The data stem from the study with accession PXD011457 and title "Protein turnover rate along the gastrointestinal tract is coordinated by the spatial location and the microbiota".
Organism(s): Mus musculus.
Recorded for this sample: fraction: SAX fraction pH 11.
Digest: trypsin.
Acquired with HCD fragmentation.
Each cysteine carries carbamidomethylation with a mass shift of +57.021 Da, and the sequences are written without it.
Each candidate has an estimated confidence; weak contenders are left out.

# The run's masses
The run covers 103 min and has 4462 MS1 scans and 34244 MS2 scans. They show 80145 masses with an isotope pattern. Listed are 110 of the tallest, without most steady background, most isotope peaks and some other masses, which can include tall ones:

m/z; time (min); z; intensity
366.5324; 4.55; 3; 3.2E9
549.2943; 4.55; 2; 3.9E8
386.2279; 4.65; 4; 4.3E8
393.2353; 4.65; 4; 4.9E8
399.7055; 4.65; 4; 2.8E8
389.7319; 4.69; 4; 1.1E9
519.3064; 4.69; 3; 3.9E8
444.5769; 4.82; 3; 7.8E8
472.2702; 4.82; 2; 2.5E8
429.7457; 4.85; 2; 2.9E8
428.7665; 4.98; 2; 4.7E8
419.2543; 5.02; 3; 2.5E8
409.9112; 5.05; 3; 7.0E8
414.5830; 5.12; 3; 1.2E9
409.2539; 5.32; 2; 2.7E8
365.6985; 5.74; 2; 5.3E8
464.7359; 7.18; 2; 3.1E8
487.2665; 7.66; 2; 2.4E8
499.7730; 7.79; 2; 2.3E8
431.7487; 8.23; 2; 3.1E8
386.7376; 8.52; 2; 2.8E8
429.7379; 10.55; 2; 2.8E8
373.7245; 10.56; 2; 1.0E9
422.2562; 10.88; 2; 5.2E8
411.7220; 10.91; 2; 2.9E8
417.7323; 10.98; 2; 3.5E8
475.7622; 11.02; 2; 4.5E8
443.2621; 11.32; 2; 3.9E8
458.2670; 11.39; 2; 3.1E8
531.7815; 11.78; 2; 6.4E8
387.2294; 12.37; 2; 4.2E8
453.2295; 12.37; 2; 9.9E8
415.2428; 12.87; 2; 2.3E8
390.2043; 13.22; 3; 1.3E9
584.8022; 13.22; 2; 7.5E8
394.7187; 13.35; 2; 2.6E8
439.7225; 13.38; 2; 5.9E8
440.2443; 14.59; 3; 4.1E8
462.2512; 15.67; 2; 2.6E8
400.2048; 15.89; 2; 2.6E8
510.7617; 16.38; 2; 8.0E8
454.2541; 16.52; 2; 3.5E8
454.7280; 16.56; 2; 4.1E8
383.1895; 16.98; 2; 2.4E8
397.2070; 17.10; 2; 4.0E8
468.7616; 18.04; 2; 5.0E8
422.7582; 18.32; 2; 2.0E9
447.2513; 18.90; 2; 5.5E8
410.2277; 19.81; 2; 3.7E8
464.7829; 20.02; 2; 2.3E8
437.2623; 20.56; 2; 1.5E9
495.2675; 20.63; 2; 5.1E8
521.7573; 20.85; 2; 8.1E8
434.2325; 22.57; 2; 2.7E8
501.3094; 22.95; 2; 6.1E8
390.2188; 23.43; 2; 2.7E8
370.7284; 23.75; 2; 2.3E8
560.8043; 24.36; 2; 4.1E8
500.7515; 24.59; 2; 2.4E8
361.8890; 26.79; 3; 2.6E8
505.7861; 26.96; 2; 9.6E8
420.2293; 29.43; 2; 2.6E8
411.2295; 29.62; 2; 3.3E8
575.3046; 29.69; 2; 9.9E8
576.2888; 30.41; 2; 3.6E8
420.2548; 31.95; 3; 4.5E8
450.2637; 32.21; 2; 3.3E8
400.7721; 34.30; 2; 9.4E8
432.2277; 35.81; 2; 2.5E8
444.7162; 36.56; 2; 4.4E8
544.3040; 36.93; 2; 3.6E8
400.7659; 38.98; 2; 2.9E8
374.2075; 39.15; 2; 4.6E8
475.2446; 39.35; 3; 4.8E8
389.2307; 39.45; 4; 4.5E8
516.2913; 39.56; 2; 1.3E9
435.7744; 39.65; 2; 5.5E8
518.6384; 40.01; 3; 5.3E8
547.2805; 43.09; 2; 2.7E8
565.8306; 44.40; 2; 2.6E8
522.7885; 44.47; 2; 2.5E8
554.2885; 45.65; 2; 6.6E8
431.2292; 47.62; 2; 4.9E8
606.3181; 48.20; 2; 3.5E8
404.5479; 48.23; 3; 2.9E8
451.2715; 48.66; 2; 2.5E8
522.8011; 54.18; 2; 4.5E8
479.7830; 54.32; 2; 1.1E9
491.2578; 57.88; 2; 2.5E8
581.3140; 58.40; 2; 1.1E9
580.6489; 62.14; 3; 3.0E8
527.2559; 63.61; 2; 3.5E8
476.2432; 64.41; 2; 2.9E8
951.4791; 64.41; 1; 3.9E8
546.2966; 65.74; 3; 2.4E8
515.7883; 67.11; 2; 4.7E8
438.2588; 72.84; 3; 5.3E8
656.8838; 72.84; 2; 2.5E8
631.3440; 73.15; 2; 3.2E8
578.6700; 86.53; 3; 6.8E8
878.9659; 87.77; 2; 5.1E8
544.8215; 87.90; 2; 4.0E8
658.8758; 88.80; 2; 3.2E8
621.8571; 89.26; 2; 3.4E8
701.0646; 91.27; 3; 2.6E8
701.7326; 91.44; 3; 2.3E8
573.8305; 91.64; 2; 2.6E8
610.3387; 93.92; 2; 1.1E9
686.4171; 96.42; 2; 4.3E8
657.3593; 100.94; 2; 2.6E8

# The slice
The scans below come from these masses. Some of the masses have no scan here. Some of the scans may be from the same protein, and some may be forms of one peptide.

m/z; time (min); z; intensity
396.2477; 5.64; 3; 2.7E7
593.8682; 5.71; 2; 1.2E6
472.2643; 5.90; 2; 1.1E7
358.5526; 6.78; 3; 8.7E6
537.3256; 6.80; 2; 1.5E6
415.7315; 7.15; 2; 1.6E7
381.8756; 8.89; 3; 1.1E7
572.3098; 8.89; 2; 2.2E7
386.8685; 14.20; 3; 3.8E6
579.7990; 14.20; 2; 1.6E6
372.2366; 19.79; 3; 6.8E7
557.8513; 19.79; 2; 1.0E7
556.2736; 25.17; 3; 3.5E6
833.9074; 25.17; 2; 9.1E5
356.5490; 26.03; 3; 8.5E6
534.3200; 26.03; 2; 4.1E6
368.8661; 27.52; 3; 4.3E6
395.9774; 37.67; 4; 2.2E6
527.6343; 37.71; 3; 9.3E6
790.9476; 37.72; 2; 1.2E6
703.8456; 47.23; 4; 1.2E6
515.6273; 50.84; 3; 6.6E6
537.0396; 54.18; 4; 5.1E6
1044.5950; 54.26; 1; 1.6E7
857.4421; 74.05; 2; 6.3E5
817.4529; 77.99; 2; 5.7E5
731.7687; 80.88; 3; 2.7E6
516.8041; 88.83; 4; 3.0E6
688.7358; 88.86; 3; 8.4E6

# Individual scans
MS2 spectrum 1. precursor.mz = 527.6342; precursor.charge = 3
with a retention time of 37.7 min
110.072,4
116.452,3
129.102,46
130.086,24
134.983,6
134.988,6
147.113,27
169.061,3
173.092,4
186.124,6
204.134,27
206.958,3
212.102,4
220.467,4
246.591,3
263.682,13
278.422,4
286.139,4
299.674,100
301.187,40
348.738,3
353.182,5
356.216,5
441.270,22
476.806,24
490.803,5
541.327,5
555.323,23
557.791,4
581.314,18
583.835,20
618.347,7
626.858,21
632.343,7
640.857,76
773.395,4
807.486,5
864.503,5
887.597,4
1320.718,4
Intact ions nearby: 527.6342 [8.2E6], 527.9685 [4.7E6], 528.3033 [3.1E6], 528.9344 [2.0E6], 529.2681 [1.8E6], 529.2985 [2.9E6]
Suggested sequence: LRRGDIIGVEGNPGK
How sure: 99%
Source protein: Lysine--tRNA ligase (Kars1, Q99MN1)
Fragment matches:
129.102: y1-H2O
130.086: y1-NH3
147.113: y1
186.124: y2-H2O
204.134: y2
212.102: int NP
286.139: int GDI
299.674: b5 2+
301.187: y3
356.216: b6 2+
441.270: b8 2+
490.803: b9 2+
555.323: b10 2+
581.314: b5-NH3
583.835: b11 2+
632.343: b12-NH3 2+
640.857: b12 2+
807.486: b7-NH3
864.503: b8-NH3

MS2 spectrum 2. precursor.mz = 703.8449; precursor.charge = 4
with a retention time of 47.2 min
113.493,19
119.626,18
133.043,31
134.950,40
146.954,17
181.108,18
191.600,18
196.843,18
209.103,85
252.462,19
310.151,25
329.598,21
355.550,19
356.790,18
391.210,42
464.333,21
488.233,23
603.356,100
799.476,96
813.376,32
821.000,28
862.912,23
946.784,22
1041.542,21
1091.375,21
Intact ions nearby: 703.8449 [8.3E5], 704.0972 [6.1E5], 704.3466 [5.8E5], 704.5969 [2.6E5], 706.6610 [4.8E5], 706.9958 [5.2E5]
Suggested sequence: AHTVPAHQDRAYDYVECPVTGARAK
How sure: 90%
Source protein: Holocytochrome c-type synthase (Hccs, P53702)
Fragment matches:
133.043: Imm-C(cam)
181.108: a2
209.103: b2
310.151: b3
391.210: b4-H2O
488.233: b13 3+
603.356: y6
799.476: y8
813.376: b14 2+
862.912: b15 2+

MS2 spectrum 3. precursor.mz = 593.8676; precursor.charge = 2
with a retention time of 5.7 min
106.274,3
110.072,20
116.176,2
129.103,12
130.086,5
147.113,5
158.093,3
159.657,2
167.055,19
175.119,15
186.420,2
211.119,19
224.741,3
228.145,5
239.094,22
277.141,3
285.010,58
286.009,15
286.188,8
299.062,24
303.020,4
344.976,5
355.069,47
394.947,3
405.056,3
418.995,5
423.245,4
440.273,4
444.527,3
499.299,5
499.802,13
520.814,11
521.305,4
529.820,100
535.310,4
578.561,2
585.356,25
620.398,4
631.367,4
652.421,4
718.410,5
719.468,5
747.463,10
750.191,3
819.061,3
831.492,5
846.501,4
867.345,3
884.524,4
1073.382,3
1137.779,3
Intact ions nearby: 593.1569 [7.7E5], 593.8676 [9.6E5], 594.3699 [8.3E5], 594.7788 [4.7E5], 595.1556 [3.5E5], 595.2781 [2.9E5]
Suggested sequence: ARLGHLVHRK
How sure: 99%
Source protein: Large ribosomal subunit protein eL8 (Rpl7a, P12970)
Fragment matches:
110.072: Imm-H
129.103: y1-H2O
130.086: y1-NH3
147.113: y1
211.119: b2-NH3
228.145: b2
286.188: y2-NH3
423.245: y3-NH3
440.273: y3
520.814: b9 2+
535.310: b5
585.356: precursor-NH3 2+
631.367: b6-NH3
652.421: y5
719.468: a7
747.463: b7
846.501: y7
884.524: b8

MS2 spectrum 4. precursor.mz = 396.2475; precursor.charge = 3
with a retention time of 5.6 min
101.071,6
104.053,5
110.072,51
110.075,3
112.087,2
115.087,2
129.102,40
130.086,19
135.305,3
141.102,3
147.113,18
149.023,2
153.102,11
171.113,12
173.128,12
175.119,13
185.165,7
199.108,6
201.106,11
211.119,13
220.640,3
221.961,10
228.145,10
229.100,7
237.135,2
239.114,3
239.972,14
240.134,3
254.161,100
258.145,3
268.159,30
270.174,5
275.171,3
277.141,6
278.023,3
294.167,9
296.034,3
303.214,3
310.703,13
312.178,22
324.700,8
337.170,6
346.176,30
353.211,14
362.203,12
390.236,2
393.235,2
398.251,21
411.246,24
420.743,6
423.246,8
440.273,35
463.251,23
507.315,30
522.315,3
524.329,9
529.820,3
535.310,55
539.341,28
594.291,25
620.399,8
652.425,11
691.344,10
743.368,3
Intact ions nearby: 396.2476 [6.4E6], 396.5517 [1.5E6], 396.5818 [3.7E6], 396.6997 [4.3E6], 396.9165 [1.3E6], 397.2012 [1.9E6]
The same neutral mass as scan 3, at another charge and at about the same time. Recurring here: scan 3's b2, b5, y1, y3 and y5.
Suggested sequence: ARLGHLVHRK
How sure: 99%
Source protein: Large ribosomal subunit protein eL8 (Rpl7a, P12970)
Fragment matches:
110.072: Imm-H
112.087: Imm-R-NH3
129.102: y1-H2O
130.086: y1-NH3
147.113: y1
211.119: b2-NH3
220.640: y3 2+
228.145: b2
268.159: b5 2+
270.174: y4 2+
303.214: y2
324.700: b6 2+
393.235: int VHR
398.251: b4
423.246: y3-NH3
440.273: y3
507.315: a5
522.315: y4-NH3
535.310: b5
539.341: y4
652.425: y5

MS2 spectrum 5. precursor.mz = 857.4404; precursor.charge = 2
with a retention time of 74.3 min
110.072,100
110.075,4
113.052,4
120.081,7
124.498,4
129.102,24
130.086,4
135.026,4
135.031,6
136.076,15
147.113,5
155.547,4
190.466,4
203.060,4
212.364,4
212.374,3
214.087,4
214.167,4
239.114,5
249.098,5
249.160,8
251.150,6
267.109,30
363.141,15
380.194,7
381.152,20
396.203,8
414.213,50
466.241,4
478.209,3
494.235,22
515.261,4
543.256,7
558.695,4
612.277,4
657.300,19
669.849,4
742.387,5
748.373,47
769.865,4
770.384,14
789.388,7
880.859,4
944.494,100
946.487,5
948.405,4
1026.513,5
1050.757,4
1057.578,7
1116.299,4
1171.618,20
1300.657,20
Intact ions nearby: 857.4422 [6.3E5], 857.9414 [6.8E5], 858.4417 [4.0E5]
Suggested sequence: YLHENLPVPQRNFS
How sure: 90%
Source protein: Delta-1-pyrroline-5-carboxylate synthase (Aldh18a1, Q9Z110)
Fragment matches:
110.072: Imm-H
120.081: Imm-F
136.076: Imm-Y
239.114: int HE-CO
249.098: int HE-H2O
249.160: a2
251.150: int LH
267.109: int HE
363.141: int HEN-H2O
380.194: int LHE
381.152: int HEN
396.203: b3-H2O
414.213: b3
494.235: int LHEN
515.261: a4
543.256: b4
657.300: b5
742.387: a6
748.373: y6
770.384: b6
944.494: y8
1057.578: y9
1171.618: y10
1300.657: y11

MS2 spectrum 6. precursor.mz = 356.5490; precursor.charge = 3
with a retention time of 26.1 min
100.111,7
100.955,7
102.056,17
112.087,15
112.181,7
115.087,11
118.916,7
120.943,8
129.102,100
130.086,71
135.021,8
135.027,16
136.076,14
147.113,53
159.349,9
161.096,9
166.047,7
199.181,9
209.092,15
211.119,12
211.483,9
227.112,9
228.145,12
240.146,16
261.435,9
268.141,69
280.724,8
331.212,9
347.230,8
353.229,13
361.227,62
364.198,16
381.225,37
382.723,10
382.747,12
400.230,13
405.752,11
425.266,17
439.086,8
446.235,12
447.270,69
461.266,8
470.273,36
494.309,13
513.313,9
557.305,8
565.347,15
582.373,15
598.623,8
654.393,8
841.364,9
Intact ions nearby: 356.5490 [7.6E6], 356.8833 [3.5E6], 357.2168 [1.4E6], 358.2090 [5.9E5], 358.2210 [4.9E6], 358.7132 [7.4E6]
Suggested sequence: (-17.03)-QRLLARAEK
How sure: 99%
Source protein: Large ribosomal subunit protein eL8 (Rpl7a, P12970)
Fragment matches:
102.056: Imm-E
112.087: Imm-R-NH3
129.102: y1-H2O
130.086: y1-NH3
147.113: y1
240.146: a2
268.141: b2
353.229: a3
361.227: b6 2+
364.198: b3-NH3
381.225: b3
461.266: b8 2+
494.309: b4
557.305: y5-NH3
565.347: b5

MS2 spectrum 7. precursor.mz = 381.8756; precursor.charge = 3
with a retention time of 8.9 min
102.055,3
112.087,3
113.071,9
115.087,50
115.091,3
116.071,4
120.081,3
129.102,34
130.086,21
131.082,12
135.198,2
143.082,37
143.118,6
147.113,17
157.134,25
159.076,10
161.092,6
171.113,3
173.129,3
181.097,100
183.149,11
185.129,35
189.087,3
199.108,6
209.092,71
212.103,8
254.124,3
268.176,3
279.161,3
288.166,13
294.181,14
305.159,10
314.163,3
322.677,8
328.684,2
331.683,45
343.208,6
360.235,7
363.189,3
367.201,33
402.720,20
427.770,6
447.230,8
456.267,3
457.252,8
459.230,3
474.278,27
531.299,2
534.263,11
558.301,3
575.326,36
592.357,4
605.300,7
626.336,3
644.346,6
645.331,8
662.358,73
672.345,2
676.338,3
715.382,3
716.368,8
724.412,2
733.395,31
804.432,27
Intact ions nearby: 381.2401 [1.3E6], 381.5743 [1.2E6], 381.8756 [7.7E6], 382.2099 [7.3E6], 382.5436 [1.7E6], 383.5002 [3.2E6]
Suggested sequence: EPIAASTNRGK
How sure: 99%
Source protein: Spectrin alpha chain, non-erythrocytic 1 (Sptan1, P16546)
Fragment matches:
102.055: a1
112.087: Imm-R-NH3
115.087: int AA-CO
129.102: y1-H2O
130.086: y1-NH3
131.082: int AS-CO
143.082: int AA
147.113: y1
157.134: int IA-CO
159.076: int AS
161.092: int ST-CO
185.129: int IA
189.087: int ST
199.108: a2
209.092: b2-H2O
279.161: y5-H2O 2+
288.166: y5 2+
322.677: y6-H2O 2+
331.683: y6 2+
343.208: y3-NH3
360.235: y3
367.201: y7 2+
402.720: y8 2+
456.267: y4-H2O
457.252: y4-NH3
459.230: int STNR
474.278: y4
558.301: y5-NH3
575.326: y5
644.346: y6-H2O
645.331: y6-NH3
662.358: y6
715.382: y7-H2O
716.368: y7-NH3
733.395: y7
804.432: y8

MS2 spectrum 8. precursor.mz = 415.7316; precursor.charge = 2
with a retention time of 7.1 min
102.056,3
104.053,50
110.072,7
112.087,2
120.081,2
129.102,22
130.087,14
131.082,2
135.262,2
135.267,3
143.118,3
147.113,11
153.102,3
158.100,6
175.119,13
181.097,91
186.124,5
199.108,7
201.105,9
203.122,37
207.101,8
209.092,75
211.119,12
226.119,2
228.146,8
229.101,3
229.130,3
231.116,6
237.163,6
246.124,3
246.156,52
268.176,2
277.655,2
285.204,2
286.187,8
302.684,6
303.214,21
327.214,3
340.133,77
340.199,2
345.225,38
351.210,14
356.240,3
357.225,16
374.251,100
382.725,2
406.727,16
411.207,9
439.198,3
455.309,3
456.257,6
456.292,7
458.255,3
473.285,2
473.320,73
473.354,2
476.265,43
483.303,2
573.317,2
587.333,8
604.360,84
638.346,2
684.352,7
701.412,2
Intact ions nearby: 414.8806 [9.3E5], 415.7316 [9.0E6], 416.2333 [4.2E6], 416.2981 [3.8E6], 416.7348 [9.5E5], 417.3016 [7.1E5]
Suggested sequence: EPMVARK
How sure: 99%
Source protein: Spectrin alpha chain, non-erythrocytic 1 (Sptan1, P16546)
Fragment matches:
102.056: a1
104.053: Imm-M
112.087: Imm-R-NH3
129.102: y1-H2O
130.087: y1-NH3
147.113: y1
199.108: a2
201.105: int PM-CO
203.122: int MV-CO
209.092: b2-H2O
228.146: int AR
229.101: int PM
231.116: int MV
237.163: y4 2+
285.204: y2-H2O
286.187: y2-NH3
302.684: y5 2+
303.214: y2
327.214: int VAR
340.133: b3-H2O
351.210: y6 2+
356.240: y3-H2O
357.225: y3-NH3
374.251: y3
406.727: precursor-H2O 2+
439.198: b4-H2O
455.309: y4-H2O
456.292: y4-NH3
458.255: int MVAR
473.320: y4
587.333: y5-NH3
604.360: y5
684.352: b6
701.412: y6

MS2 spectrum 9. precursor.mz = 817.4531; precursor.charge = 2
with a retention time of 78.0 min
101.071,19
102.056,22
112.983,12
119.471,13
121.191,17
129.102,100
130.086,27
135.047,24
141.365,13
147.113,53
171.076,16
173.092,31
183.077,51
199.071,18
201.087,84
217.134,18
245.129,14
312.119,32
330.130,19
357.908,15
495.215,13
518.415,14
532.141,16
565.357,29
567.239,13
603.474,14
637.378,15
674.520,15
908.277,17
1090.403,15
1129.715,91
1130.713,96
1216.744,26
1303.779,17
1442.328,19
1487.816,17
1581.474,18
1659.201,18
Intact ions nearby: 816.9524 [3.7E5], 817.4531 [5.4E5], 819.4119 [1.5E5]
Suggested sequence: EAESSPFVERLLKK isolated at M+1
How sure: 90%
Source protein: Endoplasmin (Hsp90b1, P08113)
Fragment matches:
102.056: a1
129.102: y1-H2O
130.086: y1-NH3
147.113: y1
173.092: a2
183.077: b2-H2O
201.087: b2
217.134: int PF-CO
245.129: int PF
312.119: b3-H2O
330.130: b3
565.357: y9 2+
1129.715: y9
1130.713: y9 13C
1216.744: y10
1303.779: y11

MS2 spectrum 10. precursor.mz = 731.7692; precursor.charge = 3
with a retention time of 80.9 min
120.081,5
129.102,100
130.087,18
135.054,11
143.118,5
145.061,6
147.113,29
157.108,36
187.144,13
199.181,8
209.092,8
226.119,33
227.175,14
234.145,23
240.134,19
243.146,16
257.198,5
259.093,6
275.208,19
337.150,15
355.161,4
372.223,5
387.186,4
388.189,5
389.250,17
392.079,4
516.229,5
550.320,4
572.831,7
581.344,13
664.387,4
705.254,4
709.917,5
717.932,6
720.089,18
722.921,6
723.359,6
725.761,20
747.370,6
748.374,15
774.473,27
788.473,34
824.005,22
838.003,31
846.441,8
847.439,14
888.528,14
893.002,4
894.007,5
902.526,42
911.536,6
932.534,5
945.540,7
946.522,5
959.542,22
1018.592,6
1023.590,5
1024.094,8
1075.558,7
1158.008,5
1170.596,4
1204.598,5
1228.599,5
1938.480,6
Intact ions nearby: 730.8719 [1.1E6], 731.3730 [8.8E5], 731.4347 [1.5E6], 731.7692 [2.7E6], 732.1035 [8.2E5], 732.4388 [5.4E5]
Suggested sequence: RPPVLRAGVNTVTTLVENKK isolated at M+1
How sure: 90%
Source protein: Large ribosomal subunit protein eL8 (Rpl7a, P12970)
Fragment matches:
129.102: y1-H2O
130.087: y1-NH3
147.113: y1
257.198: y2-H2O
275.208: y2
372.223: y3-NH3
389.250: y3
572.831: b11-NH3 2+
581.344: b11 2+
664.387: y12-H2O 2+
722.921: b14-H2O 2+
725.761: precursor-NH3 3+
788.473: b15 2+
838.003: b16 2+
894.007: b17-NH3 2+
902.526: b17 2+
932.534: y8
959.542: b18 2+
1018.592: y19 2+
1023.590: b19 2+
1024.094: b19 2+ 13C

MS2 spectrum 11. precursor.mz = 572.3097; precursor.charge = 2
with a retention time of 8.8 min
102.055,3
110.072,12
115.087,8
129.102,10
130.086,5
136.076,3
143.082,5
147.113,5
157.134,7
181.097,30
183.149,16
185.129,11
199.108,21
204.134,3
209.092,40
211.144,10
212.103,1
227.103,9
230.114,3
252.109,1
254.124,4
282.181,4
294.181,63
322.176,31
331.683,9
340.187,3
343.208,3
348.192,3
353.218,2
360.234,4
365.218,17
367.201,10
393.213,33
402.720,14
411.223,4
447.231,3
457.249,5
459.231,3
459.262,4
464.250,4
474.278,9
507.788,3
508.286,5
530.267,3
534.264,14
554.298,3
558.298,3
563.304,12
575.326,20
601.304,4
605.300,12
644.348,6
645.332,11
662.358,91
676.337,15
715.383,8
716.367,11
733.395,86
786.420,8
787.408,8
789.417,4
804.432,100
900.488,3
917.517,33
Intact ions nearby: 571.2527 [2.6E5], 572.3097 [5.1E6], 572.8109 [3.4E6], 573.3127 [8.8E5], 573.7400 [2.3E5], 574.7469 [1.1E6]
The same neutral mass as scan 7, at another charge and at about the same time. Shared peaks include scan 7's y4, y5, y6, y6 2+, y7, y7 2+, y8 and y8 2+.
Suggested sequence: EPIAASTNRGK
How sure: 99%
Source protein: Spectrin alpha chain, non-erythrocytic 1 (Sptan1, P16546)
Fragment matches:
102.055: a1
115.087: int AA-CO
129.102: y1-H2O
130.086: y1-NH3
143.082: int AA
147.113: y1
157.134: int IA-CO
183.149: int PI-CO
185.129: int IA
199.108: a2
204.134: y2
209.092: b2-H2O
211.144: int PI
212.103: int AAS-H2O
227.103: b2
230.114: int AAS
282.181: int PIA
322.176: b3-H2O
331.683: y6 2+
340.187: b3
343.208: y3-NH3
353.218: int PIAA
360.234: y3
367.201: y7 2+
393.213: b4-H2O
402.720: y8 2+
411.223: b4
457.249: y4-NH3
459.231: int STNR
459.262: y9 2+
464.250: b5-H2O
474.278: y4
507.788: y10 2+
558.298: y5-NH3
563.304: precursor-H2O 2+
575.326: y5
644.348: y6-H2O
645.332: y6-NH3
662.358: y6
715.383: y7-H2O
716.367: y7-NH3
733.395: y7
786.420: y8-H2O
787.408: y8-NH3
804.432: y8
900.488: y9-NH3
917.517: y9

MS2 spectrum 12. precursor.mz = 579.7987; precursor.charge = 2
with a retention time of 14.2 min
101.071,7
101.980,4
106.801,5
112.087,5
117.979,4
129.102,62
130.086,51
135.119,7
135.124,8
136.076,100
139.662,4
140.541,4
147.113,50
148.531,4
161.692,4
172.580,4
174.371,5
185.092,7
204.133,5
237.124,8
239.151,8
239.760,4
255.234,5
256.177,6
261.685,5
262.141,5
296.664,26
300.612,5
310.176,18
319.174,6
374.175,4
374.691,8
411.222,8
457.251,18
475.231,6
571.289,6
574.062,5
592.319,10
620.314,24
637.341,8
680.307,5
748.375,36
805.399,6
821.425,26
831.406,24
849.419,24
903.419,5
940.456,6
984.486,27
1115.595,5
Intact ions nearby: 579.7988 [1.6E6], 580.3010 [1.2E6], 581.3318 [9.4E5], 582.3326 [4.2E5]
Suggested sequence: VRNSYQTYK
How sure: 99%
Source protein: Tetratricopeptide repeat protein 39A (Ttc39a, A2ACP1)
Fragment matches:
101.071: Imm-Q
112.087: Imm-R-NH3
129.102: y1-H2O
130.086: y1-NH3
136.076: Imm-Y
147.113: y1
239.151: b2-NH3
256.177: b2
310.176: y2
374.691: b6 2+
411.222: y3
457.251: b4
571.289: precursor-NH3 2+
592.319: a5
620.314: b5
748.375: b6
821.425: a7
831.406: b7-H2O
849.419: b7
903.419: y7

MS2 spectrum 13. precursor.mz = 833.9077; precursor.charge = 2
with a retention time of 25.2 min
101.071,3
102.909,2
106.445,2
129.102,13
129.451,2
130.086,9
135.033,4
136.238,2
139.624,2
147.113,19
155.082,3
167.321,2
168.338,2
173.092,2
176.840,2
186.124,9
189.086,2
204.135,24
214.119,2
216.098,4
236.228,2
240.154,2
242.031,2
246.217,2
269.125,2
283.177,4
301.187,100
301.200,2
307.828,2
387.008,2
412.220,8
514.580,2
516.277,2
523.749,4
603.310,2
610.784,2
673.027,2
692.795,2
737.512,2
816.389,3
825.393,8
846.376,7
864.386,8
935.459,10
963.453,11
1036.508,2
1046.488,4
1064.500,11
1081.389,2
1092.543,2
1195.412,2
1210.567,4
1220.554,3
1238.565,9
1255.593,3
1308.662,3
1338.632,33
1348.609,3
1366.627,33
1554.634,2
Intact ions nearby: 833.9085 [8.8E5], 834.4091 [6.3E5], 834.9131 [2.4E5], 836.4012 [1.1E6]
Suggested sequence: ERAMSTTSVTSSQPGK
How sure: 99%
Source protein: Drebrin-like protein (Dbnl, Q62418)
Fragment matches:
101.071: Imm-Q
129.102: y1-H2O
130.086: y1-NH3
147.113: y1
155.082: int PG
186.124: y2-H2O
189.086: int ST
204.135: y2
216.098: int SQ
269.125: b2-NH3
283.177: y3-H2O
301.187: y3
412.220: y4-NH3
516.277: y5
523.749: b10-H2O 2+
603.310: y6
610.784: b12-H2O 2+
825.393: precursor-NH3 2+
846.376: b8-H2O
864.386: b8
935.459: a9
963.453: b9
1036.508: a10
1046.488: b10-H2O
1064.500: b10
1092.543: y11
1210.567: a12
1220.554: b12-H2O
1238.565: b12
1338.632: a13
1348.609: b13-H2O
1366.627: b13

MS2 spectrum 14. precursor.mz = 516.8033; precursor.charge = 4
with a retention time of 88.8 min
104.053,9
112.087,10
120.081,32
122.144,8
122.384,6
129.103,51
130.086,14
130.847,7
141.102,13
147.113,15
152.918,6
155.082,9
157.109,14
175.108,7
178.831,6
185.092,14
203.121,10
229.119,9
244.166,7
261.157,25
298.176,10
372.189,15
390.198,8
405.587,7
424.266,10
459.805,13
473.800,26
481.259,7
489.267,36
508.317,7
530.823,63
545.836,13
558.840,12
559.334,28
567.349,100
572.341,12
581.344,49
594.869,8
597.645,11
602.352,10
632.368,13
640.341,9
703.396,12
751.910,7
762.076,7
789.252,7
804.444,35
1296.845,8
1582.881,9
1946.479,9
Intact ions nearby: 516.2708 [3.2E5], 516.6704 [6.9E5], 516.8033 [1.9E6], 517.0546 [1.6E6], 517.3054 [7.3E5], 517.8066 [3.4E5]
Suggested sequence: RPPVLRAGVNTVTTLVENK
How sure: 99%
Source protein: Large ribosomal subunit protein eL8 (Rpl7a, P12970)
Fragment matches:
112.087: Imm-R-NH3
129.103: y1-H2O
130.086: y1-NH3
147.113: y1
261.157: y2
372.189: y3-H2O
390.198: y3
424.266: b8 2+
473.800: b9 2+
489.267: y4
530.823: b10 2+
572.341: b11-H2O 2+
581.344: b11 2+
602.352: y5
703.396: y6
804.444: y7

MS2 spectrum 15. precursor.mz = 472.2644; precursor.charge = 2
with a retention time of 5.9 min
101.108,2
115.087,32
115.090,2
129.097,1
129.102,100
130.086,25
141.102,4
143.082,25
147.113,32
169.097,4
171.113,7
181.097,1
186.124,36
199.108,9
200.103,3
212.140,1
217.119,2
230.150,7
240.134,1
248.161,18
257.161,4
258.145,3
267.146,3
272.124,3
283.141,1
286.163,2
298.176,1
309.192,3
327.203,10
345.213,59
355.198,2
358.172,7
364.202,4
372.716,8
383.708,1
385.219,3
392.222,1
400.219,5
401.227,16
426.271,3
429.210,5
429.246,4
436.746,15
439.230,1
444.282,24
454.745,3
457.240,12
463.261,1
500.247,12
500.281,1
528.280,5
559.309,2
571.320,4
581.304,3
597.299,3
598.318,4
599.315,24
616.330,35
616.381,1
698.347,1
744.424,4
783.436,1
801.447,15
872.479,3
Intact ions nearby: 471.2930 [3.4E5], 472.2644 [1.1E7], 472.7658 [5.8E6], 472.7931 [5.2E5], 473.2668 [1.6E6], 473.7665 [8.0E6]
Suggested sequence: AAGKGDVPTK
How sure: 99%
Source protein: Large ribosomal subunit protein eL8 (Rpl7a, P12970)
Fragment matches:
101.108: Imm-K
115.087: a2
129.102: y1-H2O
130.086: y1-NH3
143.082: b2
147.113: y1
171.113: int PT-CO
181.097: int PT-H2O
186.124: int GK
199.108: int PT
200.103: b3
230.150: y2-H2O
248.161: y2
257.161: int AGK
272.124: int GDV
298.176: int VPT
327.203: y3-H2O
345.213: y3
358.172: int GKGD
364.202: y7-NH3 2+
372.716: y7 2+
385.219: b5
392.222: y8-H2O 2+
400.219: int KGDV
401.227: y8 2+
426.271: y4-H2O
436.746: y9 2+
444.282: y4
463.261: precursor-H2O 2+
500.247: b6
559.309: y5
571.320: a7
581.304: b7-H2O
598.318: y6-H2O
599.315: b7
616.330: y6
744.424: y7
783.436: y8-H2O
801.447: y8
872.479: y9

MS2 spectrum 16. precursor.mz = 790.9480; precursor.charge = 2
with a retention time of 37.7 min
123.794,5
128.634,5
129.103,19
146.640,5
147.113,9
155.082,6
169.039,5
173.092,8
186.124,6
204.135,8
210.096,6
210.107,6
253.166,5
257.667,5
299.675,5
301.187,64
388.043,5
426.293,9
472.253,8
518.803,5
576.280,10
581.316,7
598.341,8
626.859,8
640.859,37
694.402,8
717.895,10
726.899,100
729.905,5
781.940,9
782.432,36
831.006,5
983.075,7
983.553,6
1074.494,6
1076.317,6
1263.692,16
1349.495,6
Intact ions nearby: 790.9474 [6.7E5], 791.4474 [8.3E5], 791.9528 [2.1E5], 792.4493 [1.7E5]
Same neutral mass as scan 1, at another charge and at about the same time. The peaks in common include scan 1's b12 2+, y1, y2 and y3.
Suggested sequence: LRRGDIIGVEGNPGK
How sure: 90%
Source protein: Lysine--tRNA ligase (Kars1, Q99MN1)
Fragment matches:
129.103: y1-H2O
147.113: y1
155.082: int PG
186.124: y2-H2O
204.135: y2
253.166: b2-NH3
301.187: y3
426.293: b3
472.253: y5
581.316: b5-NH3
598.341: b5
640.859: b12 2+
694.402: b6-NH3
717.895: b14 2+
781.940: precursor-H2O 2+
782.432: precursor-NH3 2+
983.553: y10
1263.692: b12-NH3

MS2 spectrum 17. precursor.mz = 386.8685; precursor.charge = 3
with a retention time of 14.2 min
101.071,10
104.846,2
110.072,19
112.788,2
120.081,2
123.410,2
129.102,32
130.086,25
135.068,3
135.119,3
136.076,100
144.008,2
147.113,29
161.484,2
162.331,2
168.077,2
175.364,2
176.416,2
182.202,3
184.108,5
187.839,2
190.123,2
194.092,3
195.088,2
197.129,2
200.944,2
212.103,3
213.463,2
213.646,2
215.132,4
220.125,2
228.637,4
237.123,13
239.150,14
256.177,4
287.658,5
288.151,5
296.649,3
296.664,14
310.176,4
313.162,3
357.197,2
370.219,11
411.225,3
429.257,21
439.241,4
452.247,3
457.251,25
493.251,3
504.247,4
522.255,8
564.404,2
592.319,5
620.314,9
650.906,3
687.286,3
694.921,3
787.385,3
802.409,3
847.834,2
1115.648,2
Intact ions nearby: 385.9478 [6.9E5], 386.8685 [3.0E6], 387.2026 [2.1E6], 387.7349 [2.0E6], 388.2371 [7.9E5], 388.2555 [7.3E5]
Same neutral mass as scan 12, in a different charge state and at about the same time. The peaks in common include that scan's b2, b4, b5, y1, y2 and y3.
Suggested sequence: VRNSYQTYK
How sure: 99%
Source protein: Tetratricopeptide repeat protein 39A (Ttc39a, A2ACP1)
Fragment matches:
101.071: Imm-Q
129.102: y1-H2O
130.086: y1-NH3
136.076: Imm-Y
147.113: y1
220.125: b4-H2O 2+
239.150: b2-NH3
256.177: b2
310.176: y2
370.219: b3
411.225: y3
429.257: a4
439.241: b4-H2O
457.251: b4
522.255: y4-NH3
592.319: a5
620.314: b5

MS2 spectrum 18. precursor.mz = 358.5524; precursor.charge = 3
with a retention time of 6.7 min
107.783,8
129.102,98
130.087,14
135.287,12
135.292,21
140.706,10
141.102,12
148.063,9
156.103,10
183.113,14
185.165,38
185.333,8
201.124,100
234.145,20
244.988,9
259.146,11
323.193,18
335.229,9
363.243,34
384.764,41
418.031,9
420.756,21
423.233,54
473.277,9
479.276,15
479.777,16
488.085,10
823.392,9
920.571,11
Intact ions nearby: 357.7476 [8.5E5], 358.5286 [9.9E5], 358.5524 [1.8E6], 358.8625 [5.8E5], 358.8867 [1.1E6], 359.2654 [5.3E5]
Suggested sequence: VTRLVRDSK
How sure: 90%
Source protein: Delta-1-pyrroline-5-carboxylate synthase (Aldh18a1, Q9Z110)
Fragment matches:
129.102: y1-H2O
130.087: y1-NH3
183.113: b2-H2O
201.124: b2
234.145: y2
363.243: b6 2+
420.756: b7 2+
479.276: y8-NH3 2+
479.777: y8-NH3 2+ 13C

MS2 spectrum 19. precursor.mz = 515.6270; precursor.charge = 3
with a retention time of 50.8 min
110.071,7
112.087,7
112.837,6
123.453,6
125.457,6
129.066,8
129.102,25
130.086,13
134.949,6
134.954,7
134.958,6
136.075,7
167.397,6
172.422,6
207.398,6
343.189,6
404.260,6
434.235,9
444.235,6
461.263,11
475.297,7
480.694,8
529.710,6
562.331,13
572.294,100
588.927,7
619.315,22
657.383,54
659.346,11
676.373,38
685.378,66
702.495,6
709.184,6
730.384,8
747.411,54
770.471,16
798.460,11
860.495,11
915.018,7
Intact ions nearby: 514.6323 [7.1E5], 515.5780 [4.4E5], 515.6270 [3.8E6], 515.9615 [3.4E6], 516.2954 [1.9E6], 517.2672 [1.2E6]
Suggested sequence: RWTQLLANSATRK
How sure: 99%
Source protein: Spectrin alpha chain, non-erythrocytic 1 (Sptan1, P16546)
Fragment matches:
112.087: Imm-R-NH3
129.102: y1-H2O
130.086: y1-NH3
343.189: b2
404.260: y3
444.235: b3
475.297: y4
562.331: y5
572.294: b4
657.383: a5
659.346: y6-NH3
676.373: y6
685.378: b5
730.384: y7-NH3
747.411: y7
770.471: a6
798.460: b6
860.495: y8

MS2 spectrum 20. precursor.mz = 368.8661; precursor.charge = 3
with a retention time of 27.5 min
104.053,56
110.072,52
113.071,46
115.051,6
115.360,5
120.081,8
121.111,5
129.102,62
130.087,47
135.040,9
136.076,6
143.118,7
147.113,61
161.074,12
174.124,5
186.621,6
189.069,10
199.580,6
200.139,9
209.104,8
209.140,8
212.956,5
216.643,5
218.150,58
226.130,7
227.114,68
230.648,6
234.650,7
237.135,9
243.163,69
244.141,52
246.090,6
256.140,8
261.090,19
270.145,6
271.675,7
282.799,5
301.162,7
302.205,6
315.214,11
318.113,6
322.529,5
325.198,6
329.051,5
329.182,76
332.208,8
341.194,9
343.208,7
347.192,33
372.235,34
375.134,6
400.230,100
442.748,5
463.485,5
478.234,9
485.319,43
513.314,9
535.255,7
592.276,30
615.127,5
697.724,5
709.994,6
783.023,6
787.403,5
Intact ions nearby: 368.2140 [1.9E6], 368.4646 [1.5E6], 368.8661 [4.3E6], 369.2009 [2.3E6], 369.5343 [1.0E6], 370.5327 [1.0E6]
Suggested sequence: SRVGLGGMEAK
How sure: 99%
Source protein: Delta-1-pyrroline-5-carboxylate synthase (Aldh18a1, Q9Z110)
Fragment matches:
104.053: Imm-M
115.051: int GG
129.102: y1-H2O
130.087: y1-NH3
147.113: y1
161.074: int GM-CO
189.069: int GM
200.139: y2-H2O
218.150: y2
226.130: b2-H2O
227.114: b2-NH3
244.141: b2
246.090: int GGM
261.090: int ME
315.214: a3
318.113: int GME
325.198: b3-H2O
329.182: y3-H2O
343.208: b3
347.192: y3
372.235: a4
375.134: int GGME
400.230: b4
478.234: y4
485.319: a5
513.314: b5
535.255: y5
592.276: y6

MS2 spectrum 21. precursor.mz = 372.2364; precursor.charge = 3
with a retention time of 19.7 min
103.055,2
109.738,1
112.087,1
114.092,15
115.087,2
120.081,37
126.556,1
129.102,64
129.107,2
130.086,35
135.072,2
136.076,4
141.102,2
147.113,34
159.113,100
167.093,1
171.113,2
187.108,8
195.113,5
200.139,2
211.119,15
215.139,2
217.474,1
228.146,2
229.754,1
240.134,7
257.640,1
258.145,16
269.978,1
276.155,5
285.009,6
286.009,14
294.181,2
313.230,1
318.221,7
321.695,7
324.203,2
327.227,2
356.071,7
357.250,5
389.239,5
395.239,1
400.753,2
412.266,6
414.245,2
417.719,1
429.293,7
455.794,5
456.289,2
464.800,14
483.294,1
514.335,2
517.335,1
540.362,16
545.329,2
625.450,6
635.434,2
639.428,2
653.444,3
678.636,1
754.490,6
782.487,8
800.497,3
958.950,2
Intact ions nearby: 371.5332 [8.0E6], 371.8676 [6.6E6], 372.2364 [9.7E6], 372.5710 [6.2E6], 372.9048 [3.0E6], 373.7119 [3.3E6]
Suggested sequence: SVARIAKLEK
How sure: 99%
Source protein: Large ribosomal subunit protein eL8 (Rpl7a, P12970)
Fragment matches:
112.087: Imm-R-NH3
129.102: y1-H2O
130.086: y1-NH3
147.113: y1
159.113: a2
171.113: int VA
187.108: b2
200.139: int AK
228.146: int AR
240.134: b3-H2O
258.145: b3
276.155: y2
389.239: y3
412.266: int ARIA
414.245: b4
455.794: y8-H2O 2+
456.289: y8-NH3 2+
464.800: y8 2+
514.335: y9 2+
517.335: y4

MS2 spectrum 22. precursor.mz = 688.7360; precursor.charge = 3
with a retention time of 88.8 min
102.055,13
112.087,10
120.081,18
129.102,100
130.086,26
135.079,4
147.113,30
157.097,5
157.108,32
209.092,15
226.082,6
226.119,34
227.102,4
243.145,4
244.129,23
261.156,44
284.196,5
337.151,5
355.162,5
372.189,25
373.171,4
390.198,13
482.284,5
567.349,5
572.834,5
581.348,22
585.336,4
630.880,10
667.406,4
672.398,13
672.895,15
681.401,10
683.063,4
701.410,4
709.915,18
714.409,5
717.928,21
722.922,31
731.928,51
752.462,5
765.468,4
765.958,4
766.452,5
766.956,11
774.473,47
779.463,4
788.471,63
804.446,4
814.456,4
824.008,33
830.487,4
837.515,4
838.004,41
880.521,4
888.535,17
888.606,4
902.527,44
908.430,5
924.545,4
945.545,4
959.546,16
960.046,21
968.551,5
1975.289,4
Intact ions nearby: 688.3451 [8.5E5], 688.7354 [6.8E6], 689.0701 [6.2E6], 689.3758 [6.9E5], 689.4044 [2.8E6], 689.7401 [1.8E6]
The same neutral mass as scan 14, at another charge and at about the same time. Shared peaks include scan 14's b11 2+, y1, y2, y3 and y7.
Suggested sequence: RPPVLRAGVNTVTTLVENK
How sure: 90%
Source protein: Large ribosomal subunit protein eL8 (Rpl7a, P12970)
Fragment matches:
102.055: Imm-E
112.087: Imm-R-NH3
129.102: y1-H2O
130.086: y1-NH3
147.113: y1
157.097: int GV
243.145: y2-H2O
244.129: y2-NH3
261.156: y2
372.189: y3-H2O
373.171: y3-NH3
390.198: y3
572.834: b11-NH3 2+
581.348: b11 2+
630.880: b12 2+
672.398: b13-H2O 2+
672.895: b13-NH3 2+
681.401: b13 2+
683.063: precursor-NH3 3+
722.922: b14-H2O 2+
731.928: b14 2+
779.463: b15-H2O 2+
788.471: b15 2+
804.446: y7
838.004: b16 2+
902.527: b17 2+
945.545: y18-H2O 2+
959.546: b18 2+
960.046: b18 2+ 13C

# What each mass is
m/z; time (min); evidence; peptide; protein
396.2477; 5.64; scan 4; ARLGHLVHRK; Rpl7a
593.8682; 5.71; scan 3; ARLGHLVHRK; Rpl7a
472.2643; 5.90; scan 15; AAGKGDVPTK; Rpl7a
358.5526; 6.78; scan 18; VTRLVRDSK; Aldh18a1
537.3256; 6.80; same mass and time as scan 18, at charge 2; VTRLVRDSK; Aldh18a1
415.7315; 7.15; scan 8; EPMVARK; Sptan1
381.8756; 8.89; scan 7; EPIAASTNRGK; Sptan1
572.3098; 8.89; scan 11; EPIAASTNRGK; Sptan1
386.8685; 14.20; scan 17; VRNSYQTYK; Ttc39a
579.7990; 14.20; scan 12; VRNSYQTYK; Ttc39a
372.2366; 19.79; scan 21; SVARIAKLEK; Rpl7a
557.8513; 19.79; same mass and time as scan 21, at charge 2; SVARIAKLEK; Rpl7a
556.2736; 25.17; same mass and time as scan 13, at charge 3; ERAMSTTSVTSSQPGK; Dbnl
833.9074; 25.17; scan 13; ERAMSTTSVTSSQPGK; Dbnl
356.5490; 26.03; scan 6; (-17.03)-QRLLARAEK; Rpl7a
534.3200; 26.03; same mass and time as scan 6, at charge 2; (-17.03)-QRLLARAEK; Rpl7a
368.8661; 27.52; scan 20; SRVGLGGMEAK; Aldh18a1
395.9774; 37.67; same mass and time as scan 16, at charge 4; LRRGDIIGVEGNPGK; Kars1
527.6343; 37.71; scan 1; LRRGDIIGVEGNPGK; Kars1
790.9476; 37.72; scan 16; LRRGDIIGVEGNPGK; Kars1
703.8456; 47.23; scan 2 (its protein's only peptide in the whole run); AHTVPAHQDRAYDYVECPVTGARAK; Hccs (rests on one peptide)
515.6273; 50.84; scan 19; RWTQLLANSATRK; Sptan1
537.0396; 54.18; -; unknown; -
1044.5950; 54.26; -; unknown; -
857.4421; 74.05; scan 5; YLHENLPVPQRNFS; Aldh18a1
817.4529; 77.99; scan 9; EAESSPFVERLLKK isolated at M+1; Hsp90b1
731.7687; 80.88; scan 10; RPPVLRAGVNTVTTLVENKK isolated at M+1; Rpl7a
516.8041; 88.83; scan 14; RPPVLRAGVNTVTTLVENK; Rpl7a
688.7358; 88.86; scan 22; RPPVLRAGVNTVTTLVENK; Rpl7a

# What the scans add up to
- Scans 3, 4, 6, 10, 14, 15, 21 and 22: 6 peptides of Large ribosomal subunit protein eL8 (Rpl7a, P12970). These scans cover residues 112-120, 122-151, 188-197 and 246-255 of its 266 residues.
- Scans 5, 18 and 20: 3 peptides of Delta-1-pyrroline-5-carboxylate synthase (Aldh18a1, Q9Z110). These scans cover residues 301-311, 597-605 and 782-795 of its 795 residues.
- Scans 7, 8, 11 and 19: 3 peptides of Spectrin alpha chain, non-erythrocytic 1 (Sptan1, P16546). These scans cover residues 771-777, 804-814 and 2064-2076 of its 2472 residues.